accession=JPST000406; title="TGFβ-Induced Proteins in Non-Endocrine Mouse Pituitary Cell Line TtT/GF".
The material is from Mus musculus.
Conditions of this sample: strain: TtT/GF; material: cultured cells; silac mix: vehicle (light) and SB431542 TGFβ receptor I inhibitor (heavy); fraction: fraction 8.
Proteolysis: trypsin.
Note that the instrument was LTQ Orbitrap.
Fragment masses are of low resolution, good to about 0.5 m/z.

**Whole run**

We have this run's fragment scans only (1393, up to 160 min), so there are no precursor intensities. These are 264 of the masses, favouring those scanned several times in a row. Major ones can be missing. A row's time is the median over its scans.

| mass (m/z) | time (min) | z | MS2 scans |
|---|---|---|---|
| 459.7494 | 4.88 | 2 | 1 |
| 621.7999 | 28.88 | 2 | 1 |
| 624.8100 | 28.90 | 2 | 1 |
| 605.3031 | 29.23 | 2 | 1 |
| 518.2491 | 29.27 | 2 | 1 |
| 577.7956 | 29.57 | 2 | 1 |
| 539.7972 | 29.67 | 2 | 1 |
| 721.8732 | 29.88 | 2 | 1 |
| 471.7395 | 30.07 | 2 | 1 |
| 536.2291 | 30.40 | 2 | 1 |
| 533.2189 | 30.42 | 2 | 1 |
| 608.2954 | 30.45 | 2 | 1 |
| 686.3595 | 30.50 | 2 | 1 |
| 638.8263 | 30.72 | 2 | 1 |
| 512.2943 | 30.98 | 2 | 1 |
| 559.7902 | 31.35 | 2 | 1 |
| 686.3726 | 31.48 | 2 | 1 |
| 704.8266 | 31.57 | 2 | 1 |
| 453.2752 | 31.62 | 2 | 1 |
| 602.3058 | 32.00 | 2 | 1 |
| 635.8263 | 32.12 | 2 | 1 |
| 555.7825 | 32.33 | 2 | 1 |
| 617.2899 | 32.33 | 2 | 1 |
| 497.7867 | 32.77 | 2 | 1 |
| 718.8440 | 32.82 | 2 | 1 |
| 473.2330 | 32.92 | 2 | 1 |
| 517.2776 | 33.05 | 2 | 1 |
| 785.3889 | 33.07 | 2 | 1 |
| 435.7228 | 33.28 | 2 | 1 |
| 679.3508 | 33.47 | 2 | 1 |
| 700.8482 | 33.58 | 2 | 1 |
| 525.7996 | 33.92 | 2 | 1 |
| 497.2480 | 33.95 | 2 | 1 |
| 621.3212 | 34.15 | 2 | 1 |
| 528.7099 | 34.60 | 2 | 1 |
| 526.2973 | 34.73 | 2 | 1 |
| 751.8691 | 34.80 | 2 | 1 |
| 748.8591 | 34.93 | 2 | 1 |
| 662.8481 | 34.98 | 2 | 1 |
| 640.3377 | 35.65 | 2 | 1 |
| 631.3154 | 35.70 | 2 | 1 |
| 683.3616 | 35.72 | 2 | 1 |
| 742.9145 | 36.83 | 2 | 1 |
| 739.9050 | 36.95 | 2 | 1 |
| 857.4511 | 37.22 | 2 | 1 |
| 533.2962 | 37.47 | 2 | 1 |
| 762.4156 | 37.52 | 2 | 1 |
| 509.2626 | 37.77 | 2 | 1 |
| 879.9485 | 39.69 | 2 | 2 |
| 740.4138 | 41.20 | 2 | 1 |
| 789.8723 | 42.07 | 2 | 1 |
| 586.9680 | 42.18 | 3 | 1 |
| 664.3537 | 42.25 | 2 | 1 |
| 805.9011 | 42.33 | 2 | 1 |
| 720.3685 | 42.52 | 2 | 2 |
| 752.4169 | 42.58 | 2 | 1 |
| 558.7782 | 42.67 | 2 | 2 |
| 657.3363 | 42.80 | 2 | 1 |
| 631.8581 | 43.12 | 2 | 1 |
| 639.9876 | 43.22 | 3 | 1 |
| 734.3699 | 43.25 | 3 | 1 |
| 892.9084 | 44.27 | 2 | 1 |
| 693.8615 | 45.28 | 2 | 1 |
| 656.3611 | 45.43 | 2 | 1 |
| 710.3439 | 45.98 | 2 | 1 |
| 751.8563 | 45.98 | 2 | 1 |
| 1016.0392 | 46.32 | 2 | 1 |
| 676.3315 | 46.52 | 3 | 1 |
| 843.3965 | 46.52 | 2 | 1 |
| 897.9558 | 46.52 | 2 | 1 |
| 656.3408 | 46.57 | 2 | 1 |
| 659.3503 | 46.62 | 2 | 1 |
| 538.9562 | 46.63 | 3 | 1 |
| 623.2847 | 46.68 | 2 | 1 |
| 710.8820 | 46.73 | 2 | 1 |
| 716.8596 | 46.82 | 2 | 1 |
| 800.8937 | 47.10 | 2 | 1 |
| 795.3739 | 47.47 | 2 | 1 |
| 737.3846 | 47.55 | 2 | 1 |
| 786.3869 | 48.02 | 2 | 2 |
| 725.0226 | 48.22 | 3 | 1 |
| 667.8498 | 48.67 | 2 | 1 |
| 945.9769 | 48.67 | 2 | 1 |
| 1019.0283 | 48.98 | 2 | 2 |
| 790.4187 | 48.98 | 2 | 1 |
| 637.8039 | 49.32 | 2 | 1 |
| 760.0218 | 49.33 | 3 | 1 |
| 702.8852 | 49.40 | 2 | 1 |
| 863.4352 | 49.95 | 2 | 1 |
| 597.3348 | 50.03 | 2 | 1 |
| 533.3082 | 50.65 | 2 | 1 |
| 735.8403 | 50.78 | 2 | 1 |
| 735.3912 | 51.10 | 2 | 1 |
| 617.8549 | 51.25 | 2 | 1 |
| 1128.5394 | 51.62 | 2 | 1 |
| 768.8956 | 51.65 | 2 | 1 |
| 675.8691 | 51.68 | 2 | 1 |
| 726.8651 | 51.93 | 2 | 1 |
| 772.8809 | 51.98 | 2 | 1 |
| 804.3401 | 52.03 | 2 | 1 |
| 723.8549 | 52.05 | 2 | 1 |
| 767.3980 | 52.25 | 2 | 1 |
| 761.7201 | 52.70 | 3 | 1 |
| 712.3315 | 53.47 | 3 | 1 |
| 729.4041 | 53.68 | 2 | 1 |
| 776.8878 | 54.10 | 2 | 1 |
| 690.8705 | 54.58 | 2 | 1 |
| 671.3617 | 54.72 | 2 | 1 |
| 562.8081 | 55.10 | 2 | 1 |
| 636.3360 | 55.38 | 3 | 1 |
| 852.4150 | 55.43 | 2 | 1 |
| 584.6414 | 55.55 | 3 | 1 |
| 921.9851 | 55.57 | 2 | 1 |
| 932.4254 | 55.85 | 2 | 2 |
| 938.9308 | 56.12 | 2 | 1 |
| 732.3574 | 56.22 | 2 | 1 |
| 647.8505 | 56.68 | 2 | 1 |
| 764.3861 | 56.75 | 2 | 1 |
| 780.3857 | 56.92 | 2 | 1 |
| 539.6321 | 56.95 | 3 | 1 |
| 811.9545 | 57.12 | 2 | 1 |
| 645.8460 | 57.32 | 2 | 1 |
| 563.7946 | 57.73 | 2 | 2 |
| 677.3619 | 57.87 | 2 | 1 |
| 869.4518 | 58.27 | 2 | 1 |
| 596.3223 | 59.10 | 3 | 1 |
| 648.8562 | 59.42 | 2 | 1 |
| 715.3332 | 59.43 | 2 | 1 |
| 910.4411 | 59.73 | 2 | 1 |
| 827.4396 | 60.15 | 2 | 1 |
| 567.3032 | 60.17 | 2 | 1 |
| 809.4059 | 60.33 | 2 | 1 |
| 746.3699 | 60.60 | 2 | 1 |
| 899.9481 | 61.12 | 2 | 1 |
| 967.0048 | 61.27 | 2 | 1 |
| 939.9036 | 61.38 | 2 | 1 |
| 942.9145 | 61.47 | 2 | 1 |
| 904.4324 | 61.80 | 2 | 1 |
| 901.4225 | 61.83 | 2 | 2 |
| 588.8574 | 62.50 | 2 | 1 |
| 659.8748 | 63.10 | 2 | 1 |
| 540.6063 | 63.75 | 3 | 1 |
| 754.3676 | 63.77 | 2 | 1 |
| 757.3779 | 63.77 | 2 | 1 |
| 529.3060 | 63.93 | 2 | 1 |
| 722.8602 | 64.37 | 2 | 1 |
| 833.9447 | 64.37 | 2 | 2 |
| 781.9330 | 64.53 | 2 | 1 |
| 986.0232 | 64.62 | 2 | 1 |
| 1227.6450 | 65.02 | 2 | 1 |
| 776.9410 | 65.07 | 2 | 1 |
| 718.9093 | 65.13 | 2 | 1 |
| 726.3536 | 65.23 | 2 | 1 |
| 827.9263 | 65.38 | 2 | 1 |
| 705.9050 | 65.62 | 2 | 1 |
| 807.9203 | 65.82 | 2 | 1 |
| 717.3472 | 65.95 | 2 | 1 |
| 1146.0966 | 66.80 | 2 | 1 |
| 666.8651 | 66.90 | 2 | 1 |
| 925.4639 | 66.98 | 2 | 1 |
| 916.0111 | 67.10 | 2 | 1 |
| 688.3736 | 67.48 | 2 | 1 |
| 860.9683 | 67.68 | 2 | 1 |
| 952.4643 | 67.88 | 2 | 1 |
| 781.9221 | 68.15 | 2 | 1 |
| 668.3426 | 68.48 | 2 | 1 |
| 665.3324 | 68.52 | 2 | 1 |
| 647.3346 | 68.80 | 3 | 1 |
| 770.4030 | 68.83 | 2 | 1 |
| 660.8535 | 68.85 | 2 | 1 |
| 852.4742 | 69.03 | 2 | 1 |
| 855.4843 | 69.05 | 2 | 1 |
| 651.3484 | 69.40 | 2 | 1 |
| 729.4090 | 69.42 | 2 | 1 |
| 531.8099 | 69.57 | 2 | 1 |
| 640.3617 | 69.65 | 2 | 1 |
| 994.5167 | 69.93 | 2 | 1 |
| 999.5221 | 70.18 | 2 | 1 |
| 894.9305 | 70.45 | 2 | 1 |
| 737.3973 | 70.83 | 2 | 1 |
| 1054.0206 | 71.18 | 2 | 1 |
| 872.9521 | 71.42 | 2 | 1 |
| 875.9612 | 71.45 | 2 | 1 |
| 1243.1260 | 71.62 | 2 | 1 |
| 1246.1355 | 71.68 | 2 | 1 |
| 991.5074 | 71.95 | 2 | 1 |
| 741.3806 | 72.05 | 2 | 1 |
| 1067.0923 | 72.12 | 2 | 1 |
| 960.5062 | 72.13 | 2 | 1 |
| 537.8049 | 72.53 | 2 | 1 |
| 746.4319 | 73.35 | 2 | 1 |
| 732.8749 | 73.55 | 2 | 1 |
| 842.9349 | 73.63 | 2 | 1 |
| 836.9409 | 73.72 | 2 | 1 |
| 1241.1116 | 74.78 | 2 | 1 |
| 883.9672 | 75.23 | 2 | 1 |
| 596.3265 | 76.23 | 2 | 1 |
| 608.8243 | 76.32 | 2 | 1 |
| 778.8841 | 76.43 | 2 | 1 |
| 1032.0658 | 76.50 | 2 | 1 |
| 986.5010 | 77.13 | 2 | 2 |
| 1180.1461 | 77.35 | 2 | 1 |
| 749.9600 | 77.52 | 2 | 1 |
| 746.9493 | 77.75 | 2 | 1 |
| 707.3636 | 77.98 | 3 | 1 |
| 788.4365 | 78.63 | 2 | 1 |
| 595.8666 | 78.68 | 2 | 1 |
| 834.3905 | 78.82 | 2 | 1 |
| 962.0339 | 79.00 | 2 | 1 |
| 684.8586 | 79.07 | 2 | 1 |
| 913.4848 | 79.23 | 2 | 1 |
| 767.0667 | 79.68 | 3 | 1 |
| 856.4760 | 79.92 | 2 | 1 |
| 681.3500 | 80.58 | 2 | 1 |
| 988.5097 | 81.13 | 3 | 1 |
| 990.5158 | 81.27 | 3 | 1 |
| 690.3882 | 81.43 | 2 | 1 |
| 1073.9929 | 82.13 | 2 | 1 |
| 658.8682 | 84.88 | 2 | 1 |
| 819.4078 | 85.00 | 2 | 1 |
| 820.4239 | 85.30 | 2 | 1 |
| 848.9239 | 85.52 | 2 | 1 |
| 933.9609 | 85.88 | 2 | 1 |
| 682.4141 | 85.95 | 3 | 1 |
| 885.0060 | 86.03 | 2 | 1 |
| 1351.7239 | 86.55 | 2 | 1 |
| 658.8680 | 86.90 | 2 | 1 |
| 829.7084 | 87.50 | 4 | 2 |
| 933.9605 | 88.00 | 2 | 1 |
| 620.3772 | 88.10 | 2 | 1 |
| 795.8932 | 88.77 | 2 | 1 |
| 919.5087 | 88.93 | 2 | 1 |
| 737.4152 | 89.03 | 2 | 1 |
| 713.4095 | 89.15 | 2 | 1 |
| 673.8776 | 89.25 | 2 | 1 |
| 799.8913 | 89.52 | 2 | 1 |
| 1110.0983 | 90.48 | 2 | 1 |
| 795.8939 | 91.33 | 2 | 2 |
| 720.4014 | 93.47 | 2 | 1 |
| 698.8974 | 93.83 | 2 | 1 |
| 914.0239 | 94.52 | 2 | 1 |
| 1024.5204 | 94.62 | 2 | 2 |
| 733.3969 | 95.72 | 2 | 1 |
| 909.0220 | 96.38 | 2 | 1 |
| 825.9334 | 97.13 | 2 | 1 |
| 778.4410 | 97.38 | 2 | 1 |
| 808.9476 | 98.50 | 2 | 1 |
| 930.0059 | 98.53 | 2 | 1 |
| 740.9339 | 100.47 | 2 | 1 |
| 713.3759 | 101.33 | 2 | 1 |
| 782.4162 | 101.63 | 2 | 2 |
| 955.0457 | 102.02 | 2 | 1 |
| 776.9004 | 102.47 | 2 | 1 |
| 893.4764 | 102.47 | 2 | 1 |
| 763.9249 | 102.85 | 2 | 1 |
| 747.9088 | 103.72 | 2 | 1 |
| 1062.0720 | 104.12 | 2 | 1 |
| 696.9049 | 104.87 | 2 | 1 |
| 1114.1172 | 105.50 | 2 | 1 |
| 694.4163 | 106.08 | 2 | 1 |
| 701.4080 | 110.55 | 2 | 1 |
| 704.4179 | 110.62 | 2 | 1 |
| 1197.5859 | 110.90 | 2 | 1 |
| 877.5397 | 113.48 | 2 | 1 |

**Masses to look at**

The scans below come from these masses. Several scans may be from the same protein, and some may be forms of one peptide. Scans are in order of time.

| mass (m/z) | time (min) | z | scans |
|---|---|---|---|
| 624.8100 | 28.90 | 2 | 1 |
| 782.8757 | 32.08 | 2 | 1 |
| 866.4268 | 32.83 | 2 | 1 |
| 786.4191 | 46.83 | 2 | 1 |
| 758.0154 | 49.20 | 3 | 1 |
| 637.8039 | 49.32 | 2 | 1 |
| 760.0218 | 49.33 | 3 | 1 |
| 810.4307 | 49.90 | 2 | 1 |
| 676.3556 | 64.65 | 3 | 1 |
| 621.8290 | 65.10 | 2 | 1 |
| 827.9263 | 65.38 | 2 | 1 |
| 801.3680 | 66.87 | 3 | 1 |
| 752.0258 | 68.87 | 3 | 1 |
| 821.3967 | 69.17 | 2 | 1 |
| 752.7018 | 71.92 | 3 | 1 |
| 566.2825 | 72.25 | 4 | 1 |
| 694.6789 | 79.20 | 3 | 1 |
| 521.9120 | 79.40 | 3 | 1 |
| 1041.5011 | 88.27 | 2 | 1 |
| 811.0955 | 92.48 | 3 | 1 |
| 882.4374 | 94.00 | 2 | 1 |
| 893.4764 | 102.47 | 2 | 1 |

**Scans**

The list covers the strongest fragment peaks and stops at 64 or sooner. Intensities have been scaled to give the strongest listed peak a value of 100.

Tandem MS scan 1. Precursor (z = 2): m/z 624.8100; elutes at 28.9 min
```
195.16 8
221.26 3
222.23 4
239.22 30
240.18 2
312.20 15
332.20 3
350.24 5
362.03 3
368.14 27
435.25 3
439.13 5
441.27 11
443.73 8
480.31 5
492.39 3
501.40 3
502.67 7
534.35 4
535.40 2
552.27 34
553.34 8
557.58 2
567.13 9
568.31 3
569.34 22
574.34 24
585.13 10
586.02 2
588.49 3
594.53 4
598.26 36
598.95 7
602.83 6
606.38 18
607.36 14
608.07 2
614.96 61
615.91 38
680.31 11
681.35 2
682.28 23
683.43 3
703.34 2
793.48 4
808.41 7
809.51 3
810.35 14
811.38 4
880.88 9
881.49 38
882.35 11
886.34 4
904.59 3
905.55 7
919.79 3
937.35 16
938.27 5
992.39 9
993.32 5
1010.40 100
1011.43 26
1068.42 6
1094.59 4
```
Matched peaks: {"y8": 1010.40, "y7": 881.49, "y4-NH3": 552.27, "b2": 239.22, "b3": 368.14, "y8 13C": 1011.43, "y9++": 574.34, "y5": 682.28, "y4": 569.34, "b8": 937.35, "y2": 312.20, "y6": 810.35, "y7 13C": 882.35, "b6": 680.31, "y3": 441.27, "y8-H2O": 992.39, "b5": 567.13, "y4-NH3 13C": 553.34, "b7": 808.41, "b9": 1068.42, "b3-H2O": 350.24, "b8 13C": 938.27, "y8-H2O 13C": 993.32, "b4": 439.13, "y6 13C": 811.38, "y6-NH3": 793.48, "b7 13C": 809.51, "b5 13C": 568.31, "b2-H2O": 221.26, "y5 13C": 683.43, "b6 13C": 681.35}
Peptide: THEAQIQEMR[+6.0201]
How sure: high
Protein: Myosin-9 (Myh9, Q8VDD5)

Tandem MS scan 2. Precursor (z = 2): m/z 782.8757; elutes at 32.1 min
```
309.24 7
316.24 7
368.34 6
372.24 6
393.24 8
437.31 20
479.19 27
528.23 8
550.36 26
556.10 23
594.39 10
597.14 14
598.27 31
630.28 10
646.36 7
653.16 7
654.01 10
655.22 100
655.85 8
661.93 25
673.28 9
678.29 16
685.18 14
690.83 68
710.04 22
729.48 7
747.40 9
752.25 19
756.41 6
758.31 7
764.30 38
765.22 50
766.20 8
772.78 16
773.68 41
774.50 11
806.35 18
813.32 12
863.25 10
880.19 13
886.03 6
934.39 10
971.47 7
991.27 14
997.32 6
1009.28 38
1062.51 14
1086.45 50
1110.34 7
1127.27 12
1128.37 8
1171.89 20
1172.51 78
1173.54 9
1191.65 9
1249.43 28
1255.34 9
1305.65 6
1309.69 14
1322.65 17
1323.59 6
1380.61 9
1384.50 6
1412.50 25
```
Matched peaks: {"y10++": 655.22, "y9": 1172.51, "y11++": 690.83, "b10": 1086.45, "p-H2O++": 773.68, "y8": 1009.28, "b11": 1249.43, "y3": 479.19, "b12": 1412.50, "b5": 556.10, "y6": 752.25, "y10": 1309.69, "y8-H2O": 991.27, "b6": 685.18, "y7": 880.19, "b7": 813.32, "y4": 594.39, "y7-NH3": 863.25, "y11": 1380.61, "y12++": 747.40, "y9 13C": 1173.54, "a5": 528.23, "b4": 393.24, "y2": 316.24, "b9": 971.47, "y10-H2O++": 646.36, "a12": 1384.50}
Peptide: AIAHYEQSADYYK[+6.0201]
How sure: high
Protein: Alpha-soluble NSF attachment protein (Napa, Q9DB05) (or a close relative)

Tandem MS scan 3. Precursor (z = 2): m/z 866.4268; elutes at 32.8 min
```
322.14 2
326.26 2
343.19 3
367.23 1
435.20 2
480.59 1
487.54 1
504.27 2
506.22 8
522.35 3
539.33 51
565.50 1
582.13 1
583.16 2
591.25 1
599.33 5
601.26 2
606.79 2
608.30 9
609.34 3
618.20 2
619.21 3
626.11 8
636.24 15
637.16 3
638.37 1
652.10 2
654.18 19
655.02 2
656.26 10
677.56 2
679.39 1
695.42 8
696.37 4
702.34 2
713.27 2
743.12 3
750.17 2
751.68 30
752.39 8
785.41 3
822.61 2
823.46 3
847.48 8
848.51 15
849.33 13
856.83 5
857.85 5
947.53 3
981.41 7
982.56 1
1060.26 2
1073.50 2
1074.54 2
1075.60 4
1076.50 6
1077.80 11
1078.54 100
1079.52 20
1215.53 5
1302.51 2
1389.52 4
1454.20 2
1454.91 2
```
Matched peaks: {"y10": 1078.54, "y14++ or b7": 751.68, "y10 13C": 1079.52, "b6": 654.18, "b6-H2O": 636.24, "b8": 848.51, "y6": 656.26, "y11++": 608.30, "y13++": 695.42, "a6": 626.11, "y9": 981.41, "b10": 1076.50, "y11": 1215.53, "y5": 599.33, "y13": 1389.52, "y7": 785.41, "b3": 343.19, "b9": 947.53, "b6 13C": 655.02, "y9 13C": 982.56}
Peptide: NDISSHPPVEGSYAPR[+6.0201]
How sure: high
Protein: Staphylococcal nuclease domain-containing protein 1 (Snd1, Q78PY7)

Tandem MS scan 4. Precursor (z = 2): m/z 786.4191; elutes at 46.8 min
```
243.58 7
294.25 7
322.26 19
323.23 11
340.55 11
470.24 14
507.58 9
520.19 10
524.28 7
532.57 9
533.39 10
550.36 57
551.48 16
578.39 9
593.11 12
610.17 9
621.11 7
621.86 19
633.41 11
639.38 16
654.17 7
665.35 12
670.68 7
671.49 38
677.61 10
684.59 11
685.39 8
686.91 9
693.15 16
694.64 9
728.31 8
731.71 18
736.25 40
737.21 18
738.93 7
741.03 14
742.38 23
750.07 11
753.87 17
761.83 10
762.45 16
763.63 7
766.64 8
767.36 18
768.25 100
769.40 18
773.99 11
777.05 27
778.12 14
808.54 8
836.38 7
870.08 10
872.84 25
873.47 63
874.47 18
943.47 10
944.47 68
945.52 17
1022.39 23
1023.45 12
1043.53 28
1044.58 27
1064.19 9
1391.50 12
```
Matched peaks: {"y8": 944.47, "y7": 873.47, "y4": 550.36, "y6": 736.25, "y9": 1043.53, "b10": 1022.39, "y11++": 621.86, "y7 13C": 874.47, "y6 13C": 737.21, "y8 13C": 945.52, "y4 13C": 551.48, "y5": 665.35, "b10 13C": 1023.45, "b8": 836.38, "y2": 294.25}
Peptide: SLEAQVAHADQQLR[+6.0201]
How sure: high
Protein: Nuclear mitotic apparatus protein 1 (Numa1, E9Q7G0)

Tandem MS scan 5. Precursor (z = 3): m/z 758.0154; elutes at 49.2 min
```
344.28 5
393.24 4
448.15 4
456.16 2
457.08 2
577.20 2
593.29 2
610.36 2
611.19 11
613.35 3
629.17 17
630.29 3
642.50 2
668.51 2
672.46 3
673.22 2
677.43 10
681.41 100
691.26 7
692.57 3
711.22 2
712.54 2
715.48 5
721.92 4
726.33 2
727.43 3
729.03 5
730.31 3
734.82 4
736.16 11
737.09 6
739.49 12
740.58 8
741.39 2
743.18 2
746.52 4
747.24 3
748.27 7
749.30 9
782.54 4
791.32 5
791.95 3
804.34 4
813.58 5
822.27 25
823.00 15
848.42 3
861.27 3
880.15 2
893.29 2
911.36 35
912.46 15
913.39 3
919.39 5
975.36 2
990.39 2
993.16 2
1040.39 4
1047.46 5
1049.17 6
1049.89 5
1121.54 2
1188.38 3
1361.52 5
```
Matched peaks: {"y11++": 681.41, "b9": 911.36, "y14++": 822.27, "b6": 629.17, "b9 13C": 912.46, "b6-H2O": 611.19, "y12-H2O++": 736.16, "b13++": 677.43, "y5": 691.26, "y7": 919.39, "y11": 1361.52, "b15++": 791.32, "b14++": 734.82, "y6": 804.34, "y3": 448.15, "b6 13C": 630.29, "b16++": 848.42, "b12++": 613.35, "b7": 726.33, "b9++": 456.16, "y4": 577.20}
Peptide: SGFHTVPGQPGC[+57.0215]QDINEC[+57.0215]LR
How sure: high
Protein: Prolow-density lipoprotein receptor-related protein 1 (Lrp1, Q91ZX7)

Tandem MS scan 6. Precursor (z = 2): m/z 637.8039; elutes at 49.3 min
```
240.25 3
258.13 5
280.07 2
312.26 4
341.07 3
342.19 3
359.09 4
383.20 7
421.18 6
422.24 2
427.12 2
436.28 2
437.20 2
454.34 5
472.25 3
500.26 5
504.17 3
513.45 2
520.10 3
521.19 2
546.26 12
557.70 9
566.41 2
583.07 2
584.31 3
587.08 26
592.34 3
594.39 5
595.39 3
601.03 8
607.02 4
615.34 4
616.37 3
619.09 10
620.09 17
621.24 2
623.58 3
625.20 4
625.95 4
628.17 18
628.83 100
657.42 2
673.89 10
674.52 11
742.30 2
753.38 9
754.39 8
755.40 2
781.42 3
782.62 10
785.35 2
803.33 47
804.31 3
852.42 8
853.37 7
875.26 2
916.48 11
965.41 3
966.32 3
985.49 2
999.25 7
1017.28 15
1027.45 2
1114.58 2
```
Matched peaks: {"p-H2O++": 628.83, "y6": 803.33, "y8": 1017.28, "y4": 546.26, "y7": 916.48, "y5": 674.52, "y9++": 557.70, "b5": 601.03, "y3": 383.20, "b2": 258.13, "b4-H2O": 454.34, "y2": 312.26, "b3": 359.09, "b3-H2O": 341.07, "b4": 472.25, "y6 13C": 804.31, "y6-H2O": 785.35, "y9": 1114.58, "b7-NH3": 875.26}
Peptide: C[+57.0215]PTLEQYAMR[+6.0201]
How sure: high
Protein: T-complex protein 1 subunit epsilon (Cct5, P80316)

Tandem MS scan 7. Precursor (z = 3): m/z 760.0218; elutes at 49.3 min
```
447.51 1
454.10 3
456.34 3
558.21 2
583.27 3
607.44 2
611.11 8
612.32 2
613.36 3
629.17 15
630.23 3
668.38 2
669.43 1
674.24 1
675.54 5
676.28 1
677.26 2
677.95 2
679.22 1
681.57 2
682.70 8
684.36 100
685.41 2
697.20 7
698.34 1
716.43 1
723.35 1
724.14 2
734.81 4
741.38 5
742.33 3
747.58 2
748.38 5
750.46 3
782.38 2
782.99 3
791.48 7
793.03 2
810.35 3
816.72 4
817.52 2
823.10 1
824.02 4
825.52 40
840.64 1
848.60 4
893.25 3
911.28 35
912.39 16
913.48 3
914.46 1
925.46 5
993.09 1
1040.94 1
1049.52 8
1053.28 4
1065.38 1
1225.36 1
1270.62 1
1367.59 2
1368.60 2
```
Compared with scan 5, this peptide measures about 6.02 Da heavier. Shared peaks include that scan's b6, b9, b12++, b14++ and b15++. Shifted by that mass: scan 5's y3 to 454.10, y4 to 583.27, y5 to 697.20, y6 to 810.35, y11 to 1367.59.
Matched peaks: {"y11++": 684.36, "y14++": 825.52, "b9": 911.28, "b9 13C": 912.39, "b6": 629.17, "b19++": 1049.52, "b6-H2O": 611.11, "y5": 697.20, "b15++": 791.48, "y12++": 748.38, "y8": 1053.28, "b14++": 734.81, "b12++": 613.36, "y6": 810.35, "b6 13C": 630.23, "b9-H2O": 893.25, "y4": 583.27, "y3": 454.10, "y11": 1367.59, "y11 13C": 1368.60, "y5 13C": 698.34, "b11": 1065.38}
Peptide: SGFHTVPGQPGC[+57.0215]QDINEC[+57.0215]LR[+6.0201]
How sure: high
Protein: Prolow-density lipoprotein receptor-related protein 1 (Lrp1, Q91ZX7)

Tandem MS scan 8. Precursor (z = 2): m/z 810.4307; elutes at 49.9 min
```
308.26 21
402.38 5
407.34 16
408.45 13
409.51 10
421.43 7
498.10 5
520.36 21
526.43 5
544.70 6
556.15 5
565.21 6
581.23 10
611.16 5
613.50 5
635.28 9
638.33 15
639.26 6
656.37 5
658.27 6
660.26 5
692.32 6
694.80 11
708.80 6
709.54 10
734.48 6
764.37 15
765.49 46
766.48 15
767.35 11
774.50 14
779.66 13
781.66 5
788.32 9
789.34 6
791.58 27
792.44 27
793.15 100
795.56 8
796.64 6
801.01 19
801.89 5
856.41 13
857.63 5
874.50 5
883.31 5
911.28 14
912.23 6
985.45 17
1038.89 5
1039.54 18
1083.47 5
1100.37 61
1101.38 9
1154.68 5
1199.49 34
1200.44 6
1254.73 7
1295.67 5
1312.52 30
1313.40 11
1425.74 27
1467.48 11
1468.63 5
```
Matched peaks: {"y9": 1100.37, "y10": 1199.49, "y11": 1312.52, "y12": 1425.74, "b3": 308.26, "b5": 520.36, "b9": 1039.54, "y8": 985.45, "b7": 764.37, "b8": 911.28, "y7": 856.41, "b13": 1467.48, "y11 13C": 1313.40, "y5": 581.23, "y6": 709.54, "b6": 635.28, "y9 13C": 1101.38, "b4": 421.43, "b11": 1254.73, "y10 13C": 1200.44, "b8 13C": 912.23, "y6-NH3": 692.32, "y11-NH3": 1295.67, "b13 13C": 1468.63, "y9-NH3": 1083.47}
Peptide: GHILVDEFQNTNVK[+6.0201]
How sure: high
Protein: Glutathione reductase, mitochondrial (Gsr, P47791)

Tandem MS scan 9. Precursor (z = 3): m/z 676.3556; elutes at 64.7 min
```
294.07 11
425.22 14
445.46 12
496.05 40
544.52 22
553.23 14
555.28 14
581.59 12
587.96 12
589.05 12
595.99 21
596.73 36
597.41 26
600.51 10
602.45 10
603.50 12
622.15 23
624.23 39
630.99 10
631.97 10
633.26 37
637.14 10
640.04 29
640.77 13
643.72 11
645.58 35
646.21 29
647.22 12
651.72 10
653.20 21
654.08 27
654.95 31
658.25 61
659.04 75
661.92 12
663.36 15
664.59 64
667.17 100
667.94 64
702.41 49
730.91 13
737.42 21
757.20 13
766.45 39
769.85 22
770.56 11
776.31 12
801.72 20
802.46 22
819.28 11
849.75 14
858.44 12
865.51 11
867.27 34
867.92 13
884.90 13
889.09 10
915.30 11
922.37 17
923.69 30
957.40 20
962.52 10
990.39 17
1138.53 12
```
Matched peaks: {"b13++": 702.41, "y4 or b9++": 496.05, "b14++": 766.45, "y5": 624.23, "b12++": 645.58, "b16++": 867.27, "b17++": 923.69, "y6": 737.42, "y17++": 957.40, "b15++": 801.72, "y8": 922.37, "b9": 990.39, "y3": 425.22, "b10++": 553.23, "b7": 776.31, "b16-H2O++": 858.44, "b11++": 581.59, "y10": 1138.53, "y7": 865.51, "y2": 294.07, "y16++": 889.09}
Peptide: IHNANPELTDGQIQAMLR[+6.0201]
How sure: high
Protein: Acetyl-CoA carboxylase 1 (Acaca, Q5SWU9)

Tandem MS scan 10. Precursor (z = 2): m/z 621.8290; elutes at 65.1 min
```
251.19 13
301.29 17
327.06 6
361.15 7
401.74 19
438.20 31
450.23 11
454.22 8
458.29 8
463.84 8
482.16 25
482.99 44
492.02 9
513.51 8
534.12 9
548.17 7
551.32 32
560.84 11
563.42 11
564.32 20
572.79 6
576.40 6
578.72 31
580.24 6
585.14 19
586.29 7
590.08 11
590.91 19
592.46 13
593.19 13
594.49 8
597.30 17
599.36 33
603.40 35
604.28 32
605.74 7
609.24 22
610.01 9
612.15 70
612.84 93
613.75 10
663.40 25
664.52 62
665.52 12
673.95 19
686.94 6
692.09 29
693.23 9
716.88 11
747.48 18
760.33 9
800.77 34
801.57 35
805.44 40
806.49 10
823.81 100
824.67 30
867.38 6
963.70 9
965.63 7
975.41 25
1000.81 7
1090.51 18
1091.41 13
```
Matched peaks: {"p-H2O++": 612.84, "y6": 664.52, "y8++": 482.99, "b6": 805.44, "y7": 801.57, "y5": 551.32, "y4": 438.20, "b5": 692.09, "b8": 975.41, "y9++": 564.32, "b9": 1090.51, "b9 13C": 1091.41, "a2 or y2-NH3": 251.19, "y6 13C": 665.52, "b6 13C": 806.49, "b5 13C": 693.23}
Peptide: DYYHILGIDK[+6.0201]
How sure: high
Protein: DnaJ homolog subfamily B member 4 (Dnajb4, Q9D832)

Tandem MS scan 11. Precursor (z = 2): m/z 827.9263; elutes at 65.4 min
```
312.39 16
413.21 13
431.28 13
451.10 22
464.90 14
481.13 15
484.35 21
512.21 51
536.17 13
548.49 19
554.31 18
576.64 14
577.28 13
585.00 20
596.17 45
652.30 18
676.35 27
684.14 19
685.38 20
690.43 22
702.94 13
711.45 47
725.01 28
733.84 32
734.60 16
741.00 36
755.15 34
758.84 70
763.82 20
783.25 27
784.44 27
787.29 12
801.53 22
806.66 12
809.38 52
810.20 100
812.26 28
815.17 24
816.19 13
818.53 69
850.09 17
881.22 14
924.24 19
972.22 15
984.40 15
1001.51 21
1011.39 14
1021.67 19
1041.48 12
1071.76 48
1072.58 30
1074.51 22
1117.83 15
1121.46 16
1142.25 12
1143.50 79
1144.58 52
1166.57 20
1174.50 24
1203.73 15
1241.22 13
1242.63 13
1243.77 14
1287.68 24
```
Matched peaks: {"y10": 1143.50, "p-H2O++": 818.53, "y10 13C": 1144.58, "b5": 512.21, "y6": 711.45, "y5": 596.17, "y13++": 733.84, "y14++": 784.44, "b11": 1174.50, "b12": 1287.68, "y12++": 690.43, "a5": 484.35, "b7": 684.14, "y4": 481.13, "b4": 413.21, "y11": 1242.63, "b10-H2O": 1041.48}
Peptide: STSHVATFLDDLSQK[+6.0201]
How sure: high
Protein: Neurolysin, mitochondrial (Nln, Q91YP2)

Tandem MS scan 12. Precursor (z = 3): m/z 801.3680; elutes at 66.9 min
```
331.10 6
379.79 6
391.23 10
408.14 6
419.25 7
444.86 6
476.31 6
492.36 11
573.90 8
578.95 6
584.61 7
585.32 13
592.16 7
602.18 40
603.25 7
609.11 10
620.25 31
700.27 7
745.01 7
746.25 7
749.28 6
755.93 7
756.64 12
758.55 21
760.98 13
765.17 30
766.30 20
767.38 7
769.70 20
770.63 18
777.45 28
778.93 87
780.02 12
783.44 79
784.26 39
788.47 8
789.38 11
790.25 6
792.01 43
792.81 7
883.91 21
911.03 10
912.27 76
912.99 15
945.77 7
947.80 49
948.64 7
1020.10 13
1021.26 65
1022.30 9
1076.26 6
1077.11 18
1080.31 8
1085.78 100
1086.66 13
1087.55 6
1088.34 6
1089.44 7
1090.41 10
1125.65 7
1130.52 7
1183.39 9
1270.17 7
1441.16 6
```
Matched peaks: {"y18++": 1085.78, "b7": 783.44, "y15++": 912.27, "y17++": 1021.26, "y16++": 947.80, "y10++": 602.18, "b7 13C": 784.26, "b7-H2O": 765.17, "y6": 758.55, "y14++": 883.91, "y18-H2O++": 1077.11, "y9": 1090.41, "y12++": 746.25, "b19++": 1125.65, "y5++": 331.10, "y7++": 408.14, "y6++": 379.79}
Peptide: AC[+57.0215]EFAGFQC[+57.0215]QIQFGPHNEQK[+6.0201]
How sure: high
Protein: Talin-1 (Tln1, P26039)

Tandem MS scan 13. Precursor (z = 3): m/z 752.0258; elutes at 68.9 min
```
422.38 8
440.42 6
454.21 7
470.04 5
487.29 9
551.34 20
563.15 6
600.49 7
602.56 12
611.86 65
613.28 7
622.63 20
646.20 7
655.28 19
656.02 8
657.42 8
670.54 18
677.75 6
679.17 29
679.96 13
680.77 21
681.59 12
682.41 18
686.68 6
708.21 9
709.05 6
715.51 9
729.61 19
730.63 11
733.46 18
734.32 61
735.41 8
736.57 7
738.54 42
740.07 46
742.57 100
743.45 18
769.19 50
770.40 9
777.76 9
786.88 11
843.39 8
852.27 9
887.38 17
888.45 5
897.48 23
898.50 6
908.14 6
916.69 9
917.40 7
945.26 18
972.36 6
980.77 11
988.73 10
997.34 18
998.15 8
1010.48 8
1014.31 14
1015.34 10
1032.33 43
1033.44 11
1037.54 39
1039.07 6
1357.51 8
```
Matched peaks: {"y10++": 611.86, "b13-H2O++": 734.32, "y6 or y14++": 769.19, "y13++": 740.07, "b9": 1032.33, "b18++": 1037.54, "b12++": 679.17, "y7": 897.48, "b11++": 622.63, "y4": 551.34, "y11++": 655.28, "y5": 682.41, "b8": 945.26, "y17++": 997.34, "b12-H2O++": 670.54, "b9-H2O": 1014.31, "b17++": 980.77, "b9 13C": 1033.44, "b14++": 786.88, "b9-H2O 13C": 1015.34, "b14-H2O++": 777.76, "b15++": 852.27, "b15-H2O++": 843.39, "y3": 422.38, "y8": 1010.48, "b12": 1357.51, "y7 13C": 898.50}
Peptide: IFC[+57.0215]C[+57.0215]HGGLSPDLQSMEQIR[+6.0201]
How sure: high
Protein: Serine/threonine-protein phosphatase PP1-alpha catalytic subunit (Ppp1ca, P62137) (or a close relative)

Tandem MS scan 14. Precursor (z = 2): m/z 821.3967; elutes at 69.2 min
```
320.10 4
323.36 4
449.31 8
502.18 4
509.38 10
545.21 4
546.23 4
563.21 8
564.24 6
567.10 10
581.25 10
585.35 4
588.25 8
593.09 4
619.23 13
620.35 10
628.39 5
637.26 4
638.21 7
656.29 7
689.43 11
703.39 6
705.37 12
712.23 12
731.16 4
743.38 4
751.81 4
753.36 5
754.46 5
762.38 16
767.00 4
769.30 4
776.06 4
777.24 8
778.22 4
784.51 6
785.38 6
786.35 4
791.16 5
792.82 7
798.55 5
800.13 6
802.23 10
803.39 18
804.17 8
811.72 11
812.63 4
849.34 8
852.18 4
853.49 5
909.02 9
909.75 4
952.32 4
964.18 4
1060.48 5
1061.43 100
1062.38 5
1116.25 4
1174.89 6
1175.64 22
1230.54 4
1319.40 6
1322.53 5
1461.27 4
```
Matched peaks: {"y10": 1061.43, "y11": 1175.64, "y7": 762.38, "y13++": 712.23, "y6": 705.37, "b5": 581.25, "y4": 509.38, "b5-H2O": 563.21, "y8": 849.34, "y11++": 588.25, "b4-H2O": 449.31, "b12": 1319.40, "y10 13C": 1062.38, "y12": 1322.53, "y3": 323.36, "b3": 320.10}
Peptide: SMTFNPDSGPVWAAR[+6.0201]
How sure: high
Protein: Cytochrome P450 1A2 (Cyp1a2, P00186) (or a close relative)

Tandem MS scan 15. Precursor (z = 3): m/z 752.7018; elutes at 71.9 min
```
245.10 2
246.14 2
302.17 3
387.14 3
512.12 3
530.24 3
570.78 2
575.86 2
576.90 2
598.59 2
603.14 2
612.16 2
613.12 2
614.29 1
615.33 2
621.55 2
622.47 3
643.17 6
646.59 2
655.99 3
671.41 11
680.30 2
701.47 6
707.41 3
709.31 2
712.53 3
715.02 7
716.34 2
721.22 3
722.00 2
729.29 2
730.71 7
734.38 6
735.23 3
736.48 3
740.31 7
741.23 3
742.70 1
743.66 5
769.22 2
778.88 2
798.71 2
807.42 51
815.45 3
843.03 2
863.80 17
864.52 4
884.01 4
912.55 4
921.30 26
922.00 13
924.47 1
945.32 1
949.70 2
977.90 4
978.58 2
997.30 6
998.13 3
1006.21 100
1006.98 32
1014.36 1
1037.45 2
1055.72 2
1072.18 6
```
Matched peaks: {"b19++ or y19++": 1006.21, "y15++": 807.42, "y17++": 921.30, "y16++": 863.80, "y19+++ or b19+++": 671.41, "b7": 740.31, "y13++": 701.47, "y20++": 1072.18, "b6": 643.17, "y18++": 977.90, "b5": 530.24, "b7 13C": 741.23, "b3": 302.17, "b5-H2O": 512.12, "y9": 1037.45, "y2": 246.14}
Peptide: IMGLDLPDGGHLTHGYMSDVK
How sure: high
Protein: Serine hydroxymethyltransferase, mitochondrial (Shmt2, Q9CZN7)

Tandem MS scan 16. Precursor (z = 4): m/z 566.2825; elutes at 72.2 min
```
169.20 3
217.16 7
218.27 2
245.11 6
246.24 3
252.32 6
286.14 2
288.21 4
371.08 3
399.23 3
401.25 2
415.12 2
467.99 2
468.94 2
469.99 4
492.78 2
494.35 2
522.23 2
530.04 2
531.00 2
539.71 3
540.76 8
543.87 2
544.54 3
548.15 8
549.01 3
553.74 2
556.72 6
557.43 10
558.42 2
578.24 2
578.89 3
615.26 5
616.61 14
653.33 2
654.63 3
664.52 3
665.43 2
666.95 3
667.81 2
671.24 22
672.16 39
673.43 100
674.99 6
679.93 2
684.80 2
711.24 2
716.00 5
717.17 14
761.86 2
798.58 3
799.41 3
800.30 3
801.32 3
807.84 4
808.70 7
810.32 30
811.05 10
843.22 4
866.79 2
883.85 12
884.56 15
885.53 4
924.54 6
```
Matched peaks: {"y19+++": 673.43, "y15++": 810.32, "b19+++": 671.24, "a9": 884.56, "y17+++": 616.61, "y20+++": 717.17, "a2": 217.16, "b2": 245.11, "y2": 252.32, "y10++": 578.89}
Peptide: IMGLDLPDGGHLTHGYMSDVK[+6.0201]
How sure: high
Protein: Serine hydroxymethyltransferase, mitochondrial (Shmt2, Q9CZN7)

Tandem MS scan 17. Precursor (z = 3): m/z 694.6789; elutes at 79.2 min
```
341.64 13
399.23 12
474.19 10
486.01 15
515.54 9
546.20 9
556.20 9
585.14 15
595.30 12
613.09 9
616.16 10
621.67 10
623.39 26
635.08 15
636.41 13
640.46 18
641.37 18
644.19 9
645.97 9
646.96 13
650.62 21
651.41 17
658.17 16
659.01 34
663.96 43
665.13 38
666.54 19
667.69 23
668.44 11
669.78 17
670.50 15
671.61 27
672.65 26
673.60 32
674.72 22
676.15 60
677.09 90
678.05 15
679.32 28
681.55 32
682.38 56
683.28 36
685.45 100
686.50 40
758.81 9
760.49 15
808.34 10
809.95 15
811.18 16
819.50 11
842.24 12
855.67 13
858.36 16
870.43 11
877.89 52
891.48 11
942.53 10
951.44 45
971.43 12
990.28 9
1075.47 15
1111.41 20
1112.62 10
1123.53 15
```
Matched peaks: {"y5": 682.38, "b16++": 877.89, "b17++": 951.44, "y9": 1111.41, "b8": 858.36, "y4": 585.14, "b12++": 636.41, "y3 or b4": 399.23, "b9": 971.43, "y10++": 613.09, "y9++": 556.20}
Peptide: SHSSAQFLIGDQEPWAFR[+6.0201]
How sure: high
Protein: Protein O-GlcNAcase (Oga, Q9EQQ9)

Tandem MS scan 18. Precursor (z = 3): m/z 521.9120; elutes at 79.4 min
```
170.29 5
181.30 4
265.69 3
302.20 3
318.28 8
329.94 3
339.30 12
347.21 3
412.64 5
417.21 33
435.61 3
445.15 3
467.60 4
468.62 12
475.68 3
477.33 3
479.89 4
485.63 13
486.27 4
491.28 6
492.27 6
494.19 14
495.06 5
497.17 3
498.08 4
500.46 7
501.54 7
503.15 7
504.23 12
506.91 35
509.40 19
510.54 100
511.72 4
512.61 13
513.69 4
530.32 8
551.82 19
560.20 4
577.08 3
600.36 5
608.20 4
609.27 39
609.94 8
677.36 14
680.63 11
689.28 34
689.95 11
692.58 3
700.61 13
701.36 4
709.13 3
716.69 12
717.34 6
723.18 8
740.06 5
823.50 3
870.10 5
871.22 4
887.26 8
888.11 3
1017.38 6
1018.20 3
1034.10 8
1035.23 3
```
Matched peaks: {"y9++": 609.27, "y10++": 689.28, "y3": 417.21, "y8++": 551.82, "y5": 677.36, "y7++": 494.19, "y5++": 339.30, "y4": 530.32, "y2": 318.28, "b6": 887.26, "y6++": 412.64, "b2": 347.21, "b6 13C": 888.11, "b4": 577.08}
Peptide: WC[+57.0215]DDYFFIVHR[+6.0201]
How sure: high
Protein: Oxygen-dependent coproporphyrinogen-III oxidase, mitochondrial (Cpox, P36552)

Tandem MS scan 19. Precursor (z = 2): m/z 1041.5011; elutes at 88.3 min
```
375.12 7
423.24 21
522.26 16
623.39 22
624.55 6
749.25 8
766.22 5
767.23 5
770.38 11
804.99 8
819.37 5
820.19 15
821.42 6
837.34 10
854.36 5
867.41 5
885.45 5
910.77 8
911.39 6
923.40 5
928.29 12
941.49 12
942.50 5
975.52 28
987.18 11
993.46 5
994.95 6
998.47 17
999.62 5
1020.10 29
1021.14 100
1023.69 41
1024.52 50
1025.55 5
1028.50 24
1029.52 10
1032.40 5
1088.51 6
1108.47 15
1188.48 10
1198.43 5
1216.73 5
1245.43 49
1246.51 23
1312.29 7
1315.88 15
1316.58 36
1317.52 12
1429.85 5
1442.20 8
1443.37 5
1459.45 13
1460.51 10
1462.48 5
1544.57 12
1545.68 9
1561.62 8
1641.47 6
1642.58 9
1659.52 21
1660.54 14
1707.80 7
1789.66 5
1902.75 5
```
Matched peaks: {"y11": 1245.43, "y12": 1316.58, "y17-H2O++": 975.52, "y9": 1028.50, "y11 13C": 1246.51, "y5 or y11++": 623.39, "y3": 423.24, "y4": 522.26, "b13": 1459.45, "y12 13C": 1317.52, "y8": 941.49, "y14": 1544.57, "y6": 770.38, "b13 13C": 1460.51, "y9 13C": 1029.52, "b7": 837.34, "y10": 1188.48, "y14 13C": 1545.68, "y16++": 910.77, "b6-NH3": 749.25, "y15": 1707.80, "b3": 375.12, "y15++": 854.36, "b6": 766.22, "y8 13C": 942.50, "p-H2O++": 1032.40, "y8-H2O": 923.40, "y7-NH3": 867.41, "b7-H2O": 819.37, "b11": 1198.43}
Peptide: NFLYDIAGC[+57.0215]SGNFTVQNR[+6.0201]
How sure: high
Protein: GMP synthase [glutamine-hydrolyzing] (Gmps, Q3THK7)

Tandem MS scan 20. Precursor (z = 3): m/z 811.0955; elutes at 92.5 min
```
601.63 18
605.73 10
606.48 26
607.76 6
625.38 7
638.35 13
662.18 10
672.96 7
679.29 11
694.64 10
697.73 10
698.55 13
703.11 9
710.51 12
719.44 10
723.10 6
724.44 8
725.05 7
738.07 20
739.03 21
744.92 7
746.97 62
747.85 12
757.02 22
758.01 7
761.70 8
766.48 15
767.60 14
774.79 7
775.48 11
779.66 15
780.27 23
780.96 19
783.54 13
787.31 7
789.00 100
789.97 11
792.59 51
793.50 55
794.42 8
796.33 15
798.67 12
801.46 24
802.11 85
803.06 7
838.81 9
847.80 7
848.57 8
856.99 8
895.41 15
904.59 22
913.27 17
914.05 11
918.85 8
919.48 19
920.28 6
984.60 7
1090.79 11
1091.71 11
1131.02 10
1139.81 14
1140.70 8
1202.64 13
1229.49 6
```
Matched peaks: {"b16++": 792.59, "y5 or b12-H2O++": 606.48, "b15++": 757.02, "b18-H2O++": 904.59, "y8": 919.48, "y15++": 780.96, "y11": 1202.64, "b16-H2O++": 783.54, "b21++": 1090.79, "y6": 719.44, "b17++": 856.99, "y14++": 724.44, "b9": 984.60, "y8 13C": 920.28, "b12": 1229.49}
Peptide: FHDSSSPLLTSGPSVAELPWAVK[+6.0201]
How sure: fairly high
Protein: Epidermal growth factor receptor substrate 15 (Eps15, P42567)

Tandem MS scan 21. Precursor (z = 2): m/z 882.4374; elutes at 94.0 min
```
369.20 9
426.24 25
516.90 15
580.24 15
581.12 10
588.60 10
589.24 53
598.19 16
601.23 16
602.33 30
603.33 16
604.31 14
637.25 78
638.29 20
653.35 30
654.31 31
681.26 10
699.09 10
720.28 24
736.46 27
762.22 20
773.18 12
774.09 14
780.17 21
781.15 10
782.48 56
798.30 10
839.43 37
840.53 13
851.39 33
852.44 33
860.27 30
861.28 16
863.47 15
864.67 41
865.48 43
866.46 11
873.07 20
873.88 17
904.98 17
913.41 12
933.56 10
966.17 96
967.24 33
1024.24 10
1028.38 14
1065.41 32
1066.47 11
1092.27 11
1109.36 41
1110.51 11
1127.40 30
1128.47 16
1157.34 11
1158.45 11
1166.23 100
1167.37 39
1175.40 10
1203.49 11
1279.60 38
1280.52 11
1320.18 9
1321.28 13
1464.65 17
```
Matched peaks: {"y10": 1166.23, "y8": 966.17, "y14++": 782.48, "y5": 589.24, "y10 13C": 1167.37, "y11": 1279.60, "y7": 851.39, "y8 13C": 967.24, "y9": 1065.41, "y4": 426.24, "y6": 720.28, "y13": 1464.65, "b6": 598.19, "b6-H2O": 580.24, "b9": 913.41, "y9 13C": 1066.47, "b11-NH3": 1158.45, "y11 13C": 1280.52, "b8": 798.30, "b11": 1175.40, "b7-H2O": 681.26, "y3": 369.20}
Peptide: TVVGQITVDMMYGGMR[+6.0201]
How sure: high
Protein: Citrate synthase, mitochondrial (Cs, Q9CZU6)

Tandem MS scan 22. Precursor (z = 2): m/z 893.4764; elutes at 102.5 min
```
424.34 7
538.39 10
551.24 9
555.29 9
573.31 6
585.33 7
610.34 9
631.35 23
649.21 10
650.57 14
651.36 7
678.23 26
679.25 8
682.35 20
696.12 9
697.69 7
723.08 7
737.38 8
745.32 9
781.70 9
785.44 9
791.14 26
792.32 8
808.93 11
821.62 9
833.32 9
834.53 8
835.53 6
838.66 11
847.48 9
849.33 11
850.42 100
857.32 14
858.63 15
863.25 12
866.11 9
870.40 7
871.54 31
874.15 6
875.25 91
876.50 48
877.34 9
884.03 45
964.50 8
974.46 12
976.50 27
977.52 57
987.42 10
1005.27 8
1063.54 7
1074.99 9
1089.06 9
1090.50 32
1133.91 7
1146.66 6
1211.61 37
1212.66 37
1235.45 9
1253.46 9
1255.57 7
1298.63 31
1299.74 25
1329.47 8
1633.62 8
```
Matched peaks: {"y9": 977.52, "p-H2O++": 884.03, "y10": 1090.50, "b6-H2O": 791.14, "b5-H2O": 678.23, "y6": 682.35, "b8-H2O": 987.42, "b10": 1235.45, "y5": 551.24, "y11": 1253.46, "b5": 696.12, "b8": 1005.27, "b14": 1633.62}
Peptide: EFQQYLPVVMGPLMK[+6.0201]
How sure: high
Protein: Importin-5 (Ipo5, Q8BKC5)

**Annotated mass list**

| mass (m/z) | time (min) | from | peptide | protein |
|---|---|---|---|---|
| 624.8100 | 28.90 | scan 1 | THEAQIQEMR[+6.0201] | Myh9 |
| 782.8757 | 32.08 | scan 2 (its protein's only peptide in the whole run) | AIAHYEQSADYYK[+6.0201] | Napa (or a close relative) (rests on one peptide) |
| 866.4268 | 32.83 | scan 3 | NDISSHPPVEGSYAPR[+6.0201] | Snd1 |
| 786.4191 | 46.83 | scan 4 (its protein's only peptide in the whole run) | SLEAQVAHADQQLR[+6.0201] | Numa1 (rests on one peptide) |
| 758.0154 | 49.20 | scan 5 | SGFHTVPGQPGC[+57.0215]QDINEC[+57.0215]LR | Lrp1 |
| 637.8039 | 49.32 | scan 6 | C[+57.0215]PTLEQYAMR[+6.0201] | Cct5 |
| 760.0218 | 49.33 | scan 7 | SGFHTVPGQPGC[+57.0215]QDINEC[+57.0215]LR[+6.0201] | Lrp1 |
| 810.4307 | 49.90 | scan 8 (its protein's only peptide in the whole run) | GHILVDEFQNTNVK[+6.0201] | Gsr (rests on one peptide) |
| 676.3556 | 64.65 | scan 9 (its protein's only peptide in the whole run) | IHNANPELTDGQIQAMLR[+6.0201] | Acaca (rests on one peptide) |
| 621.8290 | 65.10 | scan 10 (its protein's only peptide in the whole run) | DYYHILGIDK[+6.0201] | Dnajb4 (rests on one peptide) |
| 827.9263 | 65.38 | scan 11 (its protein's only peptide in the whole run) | STSHVATFLDDLSQK[+6.0201] | Nln (rests on one peptide) |
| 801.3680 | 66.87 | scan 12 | AC[+57.0215]EFAGFQC[+57.0215]QIQFGPHNEQK[+6.0201] | Tln1 |
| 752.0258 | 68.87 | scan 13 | IFC[+57.0215]C[+57.0215]HGGLSPDLQSMEQIR[+6.0201] | Ppp1ca (or a close relative) |
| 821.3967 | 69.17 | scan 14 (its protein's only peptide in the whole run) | SMTFNPDSGPVWAAR[+6.0201] | Cyp1a2 (or a close relative) (rests on one peptide) |
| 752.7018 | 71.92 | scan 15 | IMGLDLPDGGHLTHGYMSDVK | Shmt2 |
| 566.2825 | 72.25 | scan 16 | IMGLDLPDGGHLTHGYMSDVK[+6.0201] | Shmt2 |
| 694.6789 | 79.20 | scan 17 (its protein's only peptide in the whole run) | SHSSAQFLIGDQEPWAFR[+6.0201] | Oga (rests on one peptide) |
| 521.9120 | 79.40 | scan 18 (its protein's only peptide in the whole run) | WC[+57.0215]DDYFFIVHR[+6.0201] | Cpox (rests on one peptide) |
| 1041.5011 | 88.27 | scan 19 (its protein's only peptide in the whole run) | NFLYDIAGC[+57.0215]SGNFTVQNR[+6.0201] | Gmps (rests on one peptide) |
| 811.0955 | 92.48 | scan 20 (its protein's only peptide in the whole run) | FHDSSSPLLTSGPSVAELPWAVK[+6.0201] | Eps15 (rests on one peptide) |
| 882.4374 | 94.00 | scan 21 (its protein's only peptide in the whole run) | TVVGQITVDMMYGGMR[+6.0201] | Cs (rests on one peptide) |
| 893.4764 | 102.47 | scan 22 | EFQQYLPVVMGPLMK[+6.0201] | Ipo5 |